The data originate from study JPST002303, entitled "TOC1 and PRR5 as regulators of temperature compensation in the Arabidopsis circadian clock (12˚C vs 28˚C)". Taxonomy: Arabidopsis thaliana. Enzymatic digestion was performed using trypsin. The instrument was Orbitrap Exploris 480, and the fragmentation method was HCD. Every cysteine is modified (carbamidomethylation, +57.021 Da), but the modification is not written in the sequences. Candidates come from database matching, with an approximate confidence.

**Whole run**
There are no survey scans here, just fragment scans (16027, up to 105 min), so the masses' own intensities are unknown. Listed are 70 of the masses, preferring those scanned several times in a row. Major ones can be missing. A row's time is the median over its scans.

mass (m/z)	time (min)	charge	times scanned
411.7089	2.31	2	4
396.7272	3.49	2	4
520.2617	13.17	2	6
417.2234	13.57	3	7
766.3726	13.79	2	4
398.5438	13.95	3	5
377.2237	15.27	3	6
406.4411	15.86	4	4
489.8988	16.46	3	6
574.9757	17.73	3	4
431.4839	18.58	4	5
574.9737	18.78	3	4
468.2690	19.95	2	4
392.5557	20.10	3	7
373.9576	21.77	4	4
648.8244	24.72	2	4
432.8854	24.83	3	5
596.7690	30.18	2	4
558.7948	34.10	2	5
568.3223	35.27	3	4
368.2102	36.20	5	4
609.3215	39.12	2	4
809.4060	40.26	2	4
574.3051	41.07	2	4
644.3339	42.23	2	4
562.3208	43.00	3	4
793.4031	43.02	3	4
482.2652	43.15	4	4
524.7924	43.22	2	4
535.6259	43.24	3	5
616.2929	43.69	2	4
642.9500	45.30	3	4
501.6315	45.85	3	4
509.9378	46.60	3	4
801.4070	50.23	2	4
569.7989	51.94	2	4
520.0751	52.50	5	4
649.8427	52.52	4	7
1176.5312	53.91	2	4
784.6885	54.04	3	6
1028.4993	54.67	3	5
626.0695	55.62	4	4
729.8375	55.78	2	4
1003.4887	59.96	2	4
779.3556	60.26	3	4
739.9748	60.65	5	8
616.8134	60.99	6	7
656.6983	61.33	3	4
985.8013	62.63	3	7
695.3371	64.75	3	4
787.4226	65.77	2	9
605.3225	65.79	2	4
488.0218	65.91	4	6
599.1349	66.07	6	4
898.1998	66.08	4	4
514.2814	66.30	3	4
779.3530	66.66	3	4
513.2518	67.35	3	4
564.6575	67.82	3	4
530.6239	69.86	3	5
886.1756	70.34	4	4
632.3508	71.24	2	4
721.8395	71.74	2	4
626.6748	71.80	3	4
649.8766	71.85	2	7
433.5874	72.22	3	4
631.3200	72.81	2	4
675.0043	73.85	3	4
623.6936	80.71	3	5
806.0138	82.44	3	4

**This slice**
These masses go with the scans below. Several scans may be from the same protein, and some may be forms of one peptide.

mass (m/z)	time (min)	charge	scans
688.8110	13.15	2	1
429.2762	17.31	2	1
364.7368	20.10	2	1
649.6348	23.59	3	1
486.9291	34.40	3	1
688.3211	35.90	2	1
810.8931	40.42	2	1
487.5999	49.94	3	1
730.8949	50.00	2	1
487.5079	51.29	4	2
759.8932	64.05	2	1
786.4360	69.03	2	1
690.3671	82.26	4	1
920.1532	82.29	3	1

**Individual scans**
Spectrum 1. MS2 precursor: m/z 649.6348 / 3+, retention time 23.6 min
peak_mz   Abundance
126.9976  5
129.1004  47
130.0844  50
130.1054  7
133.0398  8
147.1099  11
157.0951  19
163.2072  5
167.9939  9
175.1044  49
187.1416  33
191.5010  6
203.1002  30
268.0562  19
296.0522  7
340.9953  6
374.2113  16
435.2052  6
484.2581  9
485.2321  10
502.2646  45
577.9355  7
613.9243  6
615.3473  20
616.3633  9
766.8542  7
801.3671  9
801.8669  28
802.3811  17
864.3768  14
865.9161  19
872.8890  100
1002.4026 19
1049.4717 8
Ions assigned:
133.0398  imm. C(cam)
175.1044  a2
203.1002  b2
374.2113  y4
484.2581  int RQQA
485.2321  y5-17
502.2646  y5
615.3473  y6
766.8542  y13(2+)
864.3768  y15-17(2+)
872.8890  y15(2+)
Best hit: TTPDRQQACNCIQGAAR
Posterior probability: 0.90
Could also be: none in contention
From: Non-specific lipid-transfer protein 1 (LTP1, Q42589)

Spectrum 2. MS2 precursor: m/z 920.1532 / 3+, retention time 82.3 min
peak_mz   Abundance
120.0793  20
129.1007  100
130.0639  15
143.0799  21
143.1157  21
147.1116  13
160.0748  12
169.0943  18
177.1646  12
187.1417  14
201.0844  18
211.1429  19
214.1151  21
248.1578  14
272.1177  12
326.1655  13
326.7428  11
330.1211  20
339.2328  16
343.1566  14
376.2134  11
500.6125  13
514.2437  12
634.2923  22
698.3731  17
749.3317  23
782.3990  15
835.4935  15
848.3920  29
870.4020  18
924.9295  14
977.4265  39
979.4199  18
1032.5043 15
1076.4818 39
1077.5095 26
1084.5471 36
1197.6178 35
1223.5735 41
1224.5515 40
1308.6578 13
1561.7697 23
Ions assigned:
120.0793  imm. F
129.1007  y1-18
143.0799  b2
147.1116  y1
214.1151  b3
248.1578  y2
339.2328  int PLK
343.1566  b4
376.2134  y3
634.2923  y5
698.3731  b7
749.3317  y6
848.3920  y7
977.4265  y8
1076.4818  y9
1084.5471  b10
1197.6178  b11
1223.5735  y10
1308.6578  y22(2+)
1561.7697  y13
Best hit: AAAEELLEKEIPLKFVEVDEEQTK
Posterior probability: 0.99
Could also be: none in contention
From: Small ribosomal subunit protein bS1c (RPS1, Q93VC7)

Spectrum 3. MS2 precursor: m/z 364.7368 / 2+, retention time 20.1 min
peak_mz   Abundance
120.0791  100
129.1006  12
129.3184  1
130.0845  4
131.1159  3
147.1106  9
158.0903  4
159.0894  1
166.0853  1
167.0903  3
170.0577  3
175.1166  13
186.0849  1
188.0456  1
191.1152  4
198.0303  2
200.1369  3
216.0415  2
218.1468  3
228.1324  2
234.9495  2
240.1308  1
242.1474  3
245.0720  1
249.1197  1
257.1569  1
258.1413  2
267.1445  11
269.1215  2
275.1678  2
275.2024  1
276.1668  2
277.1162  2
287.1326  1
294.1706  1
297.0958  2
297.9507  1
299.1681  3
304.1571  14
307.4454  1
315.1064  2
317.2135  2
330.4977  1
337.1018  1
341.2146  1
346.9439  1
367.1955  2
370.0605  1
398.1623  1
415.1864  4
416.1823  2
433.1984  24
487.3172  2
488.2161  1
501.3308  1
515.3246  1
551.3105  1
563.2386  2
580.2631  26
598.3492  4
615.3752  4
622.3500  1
Ions assigned:
129.1006  y1-18
130.0845  y1-17
147.1106  y1
200.1369  a2
218.1468  y2
228.1324  b2
299.1681  b3
317.2135  y3
501.3308  y5
598.3492  y6-17
615.3752  y6
Best hit: INALVAK
Posterior probability: 0.85
Could also be: none in contention
From: Cellulose synthase (AT9943_LOCUS21233, A0A7G2FHE6) (or a close relative)

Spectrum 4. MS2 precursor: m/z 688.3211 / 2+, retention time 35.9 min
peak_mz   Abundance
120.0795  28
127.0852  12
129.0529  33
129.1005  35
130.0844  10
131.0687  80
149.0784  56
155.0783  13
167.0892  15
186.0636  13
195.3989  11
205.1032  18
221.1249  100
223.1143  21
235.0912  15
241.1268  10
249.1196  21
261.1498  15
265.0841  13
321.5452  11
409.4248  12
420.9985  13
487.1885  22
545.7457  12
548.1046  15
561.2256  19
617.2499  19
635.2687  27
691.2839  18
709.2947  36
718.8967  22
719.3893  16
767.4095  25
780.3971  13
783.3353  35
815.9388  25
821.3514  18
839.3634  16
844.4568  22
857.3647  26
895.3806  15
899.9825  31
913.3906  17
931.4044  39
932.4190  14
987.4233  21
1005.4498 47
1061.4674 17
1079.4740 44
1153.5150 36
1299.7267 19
Ions assigned:
129.1005  y1-18
130.0844  y1-17
895.3806  y7
Best hit: KPTPGICDEACK
Posterior probability: 0.60
Could also be: none in contention
From: Plant thionin family protein (C24_LOCUS3406, A0A5S9WLP9), if the peptide is right

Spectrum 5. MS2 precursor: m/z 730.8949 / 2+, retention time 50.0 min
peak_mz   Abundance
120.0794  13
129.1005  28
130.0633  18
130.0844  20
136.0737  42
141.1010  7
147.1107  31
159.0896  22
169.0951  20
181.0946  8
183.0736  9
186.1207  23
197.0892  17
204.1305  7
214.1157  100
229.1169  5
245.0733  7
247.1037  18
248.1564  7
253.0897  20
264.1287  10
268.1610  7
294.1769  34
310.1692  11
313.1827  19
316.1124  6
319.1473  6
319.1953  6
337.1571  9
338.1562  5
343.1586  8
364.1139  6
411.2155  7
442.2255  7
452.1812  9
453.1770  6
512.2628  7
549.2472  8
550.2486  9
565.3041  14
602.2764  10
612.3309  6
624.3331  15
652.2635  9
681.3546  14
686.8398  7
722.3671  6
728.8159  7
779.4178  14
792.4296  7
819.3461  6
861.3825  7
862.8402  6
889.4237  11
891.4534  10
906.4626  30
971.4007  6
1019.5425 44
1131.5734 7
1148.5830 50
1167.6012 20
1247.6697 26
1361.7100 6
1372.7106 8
Ions assigned:
120.0794  imm. F
129.1005  y1-18
130.0844  y1-17
147.1107  y1
186.1207  a2
197.0892  b2-17
214.1157  b2
229.1169  int VE
294.1769  y2
313.1827  b3
343.1586  int NVE
442.2255  b4
565.3041  y4
624.3331  y10(2+)
681.3546  y11(2+)
722.3671  parent-17(2+)
792.4296  y6
906.4626  y7
1019.5425  y8
1131.5734  y9-17
1148.5830  y9
1167.6012  b10
1247.6697  y10
1361.7100  y11
Best hit: VNVELNNIRDFK
Posterior probability: 0.99
Could also be: none in contention
From: Cellulose synthase (AT9943_LOCUS21233, A0A7G2FHE6)

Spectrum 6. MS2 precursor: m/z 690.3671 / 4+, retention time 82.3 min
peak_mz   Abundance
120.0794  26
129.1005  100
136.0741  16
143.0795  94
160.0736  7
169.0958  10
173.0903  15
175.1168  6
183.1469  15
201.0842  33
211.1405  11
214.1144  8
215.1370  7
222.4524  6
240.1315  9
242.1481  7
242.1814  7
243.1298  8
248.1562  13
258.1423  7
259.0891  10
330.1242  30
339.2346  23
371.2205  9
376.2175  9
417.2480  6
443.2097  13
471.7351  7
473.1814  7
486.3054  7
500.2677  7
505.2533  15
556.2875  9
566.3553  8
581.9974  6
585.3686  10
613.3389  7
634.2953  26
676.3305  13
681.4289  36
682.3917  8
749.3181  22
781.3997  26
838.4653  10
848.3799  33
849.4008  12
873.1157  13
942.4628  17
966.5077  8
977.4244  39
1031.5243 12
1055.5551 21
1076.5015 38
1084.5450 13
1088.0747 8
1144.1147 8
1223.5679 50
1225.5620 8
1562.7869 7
Same neutral mass as scan 2, in a different charge state and at about the same time. The peaks in common include that scan's y2, y3, y5, y6, y7, y8, y9 and y10.
Ions assigned:
120.0794  imm. F
129.1005  y1-18
143.0795  b2
173.0903  int AE-28
183.1469  int IP-28
201.0842  int AE
211.1405  int IP
214.1144  b3
215.1370  int EL-28
240.1315  int EK-18
242.1814  int LK
243.1298  int EL
248.1562  y2
258.1423  int EK
259.0891  int EE
330.1242  int AEE
339.2346  int PLK
371.2205  int LEK
376.2175  y3
443.2097  int AEEL
473.1814  int EVDE
500.2677  int LEKE
505.2533  y4
585.3686  int PLKFV
634.2953  y5
676.3305  y11(2+)
749.3181  y6
781.3997  y13(2+)
848.3799  y7
966.5077  y16(2+)
977.4244  y8
1076.5015  y9
1084.5450  b10
1144.1147  y19(2+)
1223.5679  y10
Best hit: AAAEELLEKEIPLKFVEVDEEQTK
Posterior probability: 0.99
Could also be: none in contention
From: Small ribosomal subunit protein bS1c (RPS1, Q93VC7)

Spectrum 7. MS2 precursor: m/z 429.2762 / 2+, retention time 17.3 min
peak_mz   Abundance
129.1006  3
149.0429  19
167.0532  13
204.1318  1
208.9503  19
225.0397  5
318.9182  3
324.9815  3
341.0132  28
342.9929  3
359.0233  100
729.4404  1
Ions assigned:
129.1006  y1-18
204.1318  y2
729.4404  y7
Best hit: KALEIVGK
Posterior probability: 0.90
Could also be: none in contention
From: 26S proteasome non-ATPase regulatory subunit 4 homolog (RPN10, P55034)

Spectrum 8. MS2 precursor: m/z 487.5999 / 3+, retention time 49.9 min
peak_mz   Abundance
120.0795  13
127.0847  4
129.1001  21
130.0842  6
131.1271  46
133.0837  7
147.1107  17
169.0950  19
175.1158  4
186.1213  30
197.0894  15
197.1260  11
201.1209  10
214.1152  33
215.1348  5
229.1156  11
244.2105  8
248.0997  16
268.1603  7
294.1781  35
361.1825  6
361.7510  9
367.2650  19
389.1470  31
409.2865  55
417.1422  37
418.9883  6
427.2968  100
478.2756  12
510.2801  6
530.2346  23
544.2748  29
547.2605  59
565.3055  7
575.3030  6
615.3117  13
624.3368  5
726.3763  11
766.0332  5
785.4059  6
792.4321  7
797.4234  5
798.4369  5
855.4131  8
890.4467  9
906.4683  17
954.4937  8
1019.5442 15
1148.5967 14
The same neutral mass as scan 5, in a different charge state and at about the same time. The peaks in common include scan 5's y1, y2, y4, y6, y7, y8, y9 and y10(2+).
Ions assigned:
120.0795  imm. F
129.1001  y1-18
130.0842  y1-17
147.1107  y1
186.1213  a2
197.0894  b2-17
214.1152  b2
294.1781  y2
510.2801  y8(2+)
565.3055  y4
575.3030  b10-18(2+)
624.3368  y10(2+)
792.4321  y6
906.4683  y7
1019.5442  y8
1148.5967  y9
Best hit: VNVELNNIRDFK
Posterior probability: 0.99
Could also be: none in contention
From: Cellulose synthase (AT9943_LOCUS21233, A0A7G2FHE6)

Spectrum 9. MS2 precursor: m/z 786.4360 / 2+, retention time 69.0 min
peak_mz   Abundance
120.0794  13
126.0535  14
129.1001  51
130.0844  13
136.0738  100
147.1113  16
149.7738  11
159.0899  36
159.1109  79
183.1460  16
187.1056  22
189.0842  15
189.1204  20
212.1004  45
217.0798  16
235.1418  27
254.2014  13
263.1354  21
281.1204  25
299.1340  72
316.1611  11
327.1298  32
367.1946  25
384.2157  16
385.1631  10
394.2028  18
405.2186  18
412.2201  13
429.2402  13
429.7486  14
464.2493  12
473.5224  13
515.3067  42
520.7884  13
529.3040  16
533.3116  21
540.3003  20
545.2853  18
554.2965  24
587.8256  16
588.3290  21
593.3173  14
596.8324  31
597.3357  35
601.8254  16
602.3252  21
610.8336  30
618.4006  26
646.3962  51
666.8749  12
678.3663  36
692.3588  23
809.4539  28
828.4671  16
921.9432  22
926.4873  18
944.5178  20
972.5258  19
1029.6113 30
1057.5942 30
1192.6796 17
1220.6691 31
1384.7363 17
Ions assigned:
120.0794  imm. F
136.0738  imm. Y
189.1204  y2
405.2186  b3
464.2493  b8-17(2+)
515.3067  b4-18
520.7884  b9-17(2+)
529.3040  b9(2+)
533.3116  b4
601.8254  b10-18(2+)
602.3252  b10-17(2+)
610.8336  b10(2+)
618.4006  a5
646.3962  b5
692.3588  b11(2+)
944.5178  b8
1029.6113  a9
1057.5942  b9
1220.6691  b10
Best hit: RTFKLPNSIYYVA
Posterior probability: 0.99
Could also be: none in contention
From: a variant or close relative of Cellulose synthase (AT9943_LOCUS21233, A0A7G2FHE6)

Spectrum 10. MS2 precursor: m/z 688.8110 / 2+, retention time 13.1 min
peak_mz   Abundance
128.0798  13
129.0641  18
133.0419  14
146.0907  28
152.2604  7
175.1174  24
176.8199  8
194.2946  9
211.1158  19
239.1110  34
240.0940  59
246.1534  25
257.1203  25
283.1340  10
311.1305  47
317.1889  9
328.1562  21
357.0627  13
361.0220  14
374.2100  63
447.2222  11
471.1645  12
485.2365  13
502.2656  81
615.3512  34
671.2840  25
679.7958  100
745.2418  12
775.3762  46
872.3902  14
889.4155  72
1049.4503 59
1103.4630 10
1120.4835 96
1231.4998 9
Relative to scan 1, this peptide measures about 570.28 Da lighter. The peaks in common include that scan's y4, y5 and y6.
Ions assigned:
129.0641  int GA
133.0419  imm. C(cam)
175.1174  y1
239.1110  b2-18
240.0940  b2-17
246.1534  y2
257.1203  b2
311.1305  b3-17
317.1889  y3
328.1562  b3
374.2100  y4
471.1645  b4-17
485.2365  y5-17
502.2656  y5
615.3512  y6
679.7958  parent-18(2+)
745.2418  b6-17
775.3762  y7
872.3902  y8-17
889.4155  y8
1049.4503  y9
1103.4630  y10-17
1120.4835  y10
1231.4998  y11-17
Best hit: QQACNCIQGAAR
Posterior probability: 0.99
Could also be: none in contention
From: Non-specific lipid-transfer protein 1 (LTP1, Q42589)

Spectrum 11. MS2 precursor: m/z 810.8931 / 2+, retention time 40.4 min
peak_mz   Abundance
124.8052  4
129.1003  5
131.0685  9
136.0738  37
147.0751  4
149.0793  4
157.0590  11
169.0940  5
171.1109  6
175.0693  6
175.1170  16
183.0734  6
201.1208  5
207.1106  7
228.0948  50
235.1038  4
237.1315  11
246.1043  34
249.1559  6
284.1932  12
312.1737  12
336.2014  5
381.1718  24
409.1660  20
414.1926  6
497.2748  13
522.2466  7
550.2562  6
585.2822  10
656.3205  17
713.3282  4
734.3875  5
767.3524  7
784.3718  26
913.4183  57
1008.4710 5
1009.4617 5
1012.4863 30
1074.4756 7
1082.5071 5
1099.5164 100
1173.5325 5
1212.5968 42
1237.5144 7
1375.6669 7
Ions assigned:
136.0738  imm. Y
147.0751  a2
157.0590  b2-18
175.0693  b2
175.1170  y1
201.1208  int LS
207.1106  int AY-28
228.0948  b3-18
235.1038  int AY
246.1043  b3
312.1737  y2
381.1718  a4
409.1660  b4
522.2466  b5
550.2562  y9(2+)
585.2822  y4
656.3205  y5
767.3524  y6-17
784.3718  y6
913.4183  y7
1012.4863  y8
1099.5164  y9
1212.5968  y10
1375.6669  y11
Best hit: SSAYLSVEQACIHR
Posterior probability: 0.99
Could also be: none in contention
From: Small ribosomal subunit protein bS1c (RPS1, Q93VC7)

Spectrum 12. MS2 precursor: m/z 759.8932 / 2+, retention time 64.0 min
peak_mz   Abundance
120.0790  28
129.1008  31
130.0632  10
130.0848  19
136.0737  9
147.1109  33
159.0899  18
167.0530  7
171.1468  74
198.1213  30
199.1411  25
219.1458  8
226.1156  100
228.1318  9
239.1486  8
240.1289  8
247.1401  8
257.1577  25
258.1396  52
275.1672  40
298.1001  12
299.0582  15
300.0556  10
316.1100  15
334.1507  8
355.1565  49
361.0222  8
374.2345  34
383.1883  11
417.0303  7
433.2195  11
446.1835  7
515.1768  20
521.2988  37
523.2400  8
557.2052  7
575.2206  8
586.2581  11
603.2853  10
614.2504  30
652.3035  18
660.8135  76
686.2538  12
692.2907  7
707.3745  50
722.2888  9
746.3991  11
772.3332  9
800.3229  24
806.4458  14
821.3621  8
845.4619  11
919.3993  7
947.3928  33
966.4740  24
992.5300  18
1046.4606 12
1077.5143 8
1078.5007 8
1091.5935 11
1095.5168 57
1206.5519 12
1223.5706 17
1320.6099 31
Ions assigned:
120.0790  imm. F
129.1008  y1-18
130.0848  y1-17
147.1109  y1
159.0899  imm. W
171.1468  a2
198.1213  int PQ-28
199.1411  b2
219.1458  int FV-28
226.1156  int PQ
228.1318  int VQ
247.1401  int FV
257.1577  y2-18
258.1396  y2-17
275.1672  y2
334.1507  int WF
355.1565  int PQE
374.2345  y3
433.2195  int VWF
521.2988  y4
575.2206  int ECVW
603.2853  y9-18(2+)
614.2504  int PQECV
652.3035  y10-17(2+)
660.8135  y10(2+)
707.3745  y5
800.3229  int PQECVW
806.4458  y6
966.4740  y7
1095.5168  y8
1206.5519  y9-17
1223.5706  y9
1320.6099  y10
Best hit: VVPQECVWFVQK
Posterior probability: 0.99
Could also be: none in contention
From: Cellulose synthase (AT9943_LOCUS21233, A0A7G2FHE6)
Another precursor seems to contribute: EADIVFVSVNTPTK (2+, m/z 760.40): b3 316.1100, y7 746.3991, y8 845.4619, y9 992.5300, y10 1091.5935

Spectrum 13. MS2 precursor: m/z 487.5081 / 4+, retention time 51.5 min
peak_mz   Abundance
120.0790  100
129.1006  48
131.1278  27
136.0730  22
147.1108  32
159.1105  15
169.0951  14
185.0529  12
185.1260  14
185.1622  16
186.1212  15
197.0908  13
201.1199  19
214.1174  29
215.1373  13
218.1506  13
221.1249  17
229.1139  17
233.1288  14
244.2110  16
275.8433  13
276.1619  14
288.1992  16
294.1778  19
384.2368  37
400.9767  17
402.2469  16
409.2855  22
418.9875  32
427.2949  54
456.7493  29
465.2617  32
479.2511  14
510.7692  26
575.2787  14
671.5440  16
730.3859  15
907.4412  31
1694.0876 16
Ions assigned:
120.0790  imm. F
129.1006  y1-18
147.1108  y1
186.1212  a2
197.0908  b2-17
214.1174  b2
233.1288  y4(2+)
294.1778  y2
Best hit: VNGVAPFGVATPLVCNGFK
Posterior probability: 0.60
Could also be: none in contention
From: Short-chain dehydrogenase reductase 3b (SDR3b, Q94K41), if the peptide is right

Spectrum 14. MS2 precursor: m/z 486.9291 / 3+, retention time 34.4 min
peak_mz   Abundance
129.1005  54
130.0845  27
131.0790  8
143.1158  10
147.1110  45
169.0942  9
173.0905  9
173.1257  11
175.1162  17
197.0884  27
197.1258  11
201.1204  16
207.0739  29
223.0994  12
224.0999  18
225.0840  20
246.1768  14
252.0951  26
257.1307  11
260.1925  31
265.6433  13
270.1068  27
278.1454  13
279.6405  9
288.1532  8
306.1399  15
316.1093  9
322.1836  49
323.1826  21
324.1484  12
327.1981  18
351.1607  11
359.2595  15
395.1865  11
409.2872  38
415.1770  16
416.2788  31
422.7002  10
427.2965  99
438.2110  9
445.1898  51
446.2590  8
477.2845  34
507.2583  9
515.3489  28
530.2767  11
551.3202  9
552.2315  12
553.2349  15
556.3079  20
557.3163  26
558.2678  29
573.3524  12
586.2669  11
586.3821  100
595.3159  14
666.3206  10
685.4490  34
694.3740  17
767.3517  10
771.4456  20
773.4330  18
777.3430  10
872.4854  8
Ions assigned:
129.1005  y1-18
130.0845  y1-17
147.1110  y1
223.0994  b3(2+)
246.1768  y2
279.6405  b4(2+)
359.2595  y3
445.1898  b3
530.2767  a4
558.2678  b4
573.3524  y5
773.4330  y7
Best hit: CRQLQAEDVIVK
Posterior probability: 0.90
Could also be: none in contention
From: Small ribosomal subunit protein bS1c (RPS1, Q93VC7)

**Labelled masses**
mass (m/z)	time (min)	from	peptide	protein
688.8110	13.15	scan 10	QQACNCIQGAAR	LTP1
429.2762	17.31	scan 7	KALEIVGK	RPN10
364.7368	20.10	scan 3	INALVAK	Cellulose synthase (A0A7G2FHE6) (or a close relative)
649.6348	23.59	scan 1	TTPDRQQACNCIQGAAR	LTP1
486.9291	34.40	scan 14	CRQLQAEDVIVK	RPS1
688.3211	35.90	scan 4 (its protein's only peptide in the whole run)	KPTPGICDEACK (uncertain)	Plant thionin family protein (A0A5S9WLP9), if the peptide is right (rests on one peptide)
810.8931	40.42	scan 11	SSAYLSVEQACIHR	RPS1
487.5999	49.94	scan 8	VNVELNNIRDFK	Cellulose synthase (A0A7G2FHE6)
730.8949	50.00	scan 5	VNVELNNIRDFK	Cellulose synthase (A0A7G2FHE6)
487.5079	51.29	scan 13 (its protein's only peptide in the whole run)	VNGVAPFGVATPLVCNGFK (uncertain)	SDR3b, if the peptide is right (rests on one peptide)
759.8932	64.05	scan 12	VVPQECVWFVQK	Cellulose synthase (A0A7G2FHE6)
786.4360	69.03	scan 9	RTFKLPNSIYYVA	a variant or close relative of Cellulose synthase (A0A7G2FHE6)
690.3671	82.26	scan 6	AAAEELLEKEIPLKFVEVDEEQTK	RPS1
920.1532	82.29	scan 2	AAAEELLEKEIPLKFVEVDEEQTK	RPS1

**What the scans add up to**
- Scans 1 and 10: 2 peptides of Non-specific lipid-transfer protein 1 (LTP1, Q42589). These scans cover residues 66-82 of its 118 residues.
- Scans 2, 6, 11 and 14: 3 peptides of Small ribosomal subunit protein bS1c (RPS1, Q93VC7). These scans cover residues 122-135, 180-191 and 222-245 of its 416 residues.
- Scans 3, 5, 8, 9 and 12: 4 peptides of Cellulose synthase (AT9943_LOCUS21233, A0A7G2FHE6) or of its close relatives.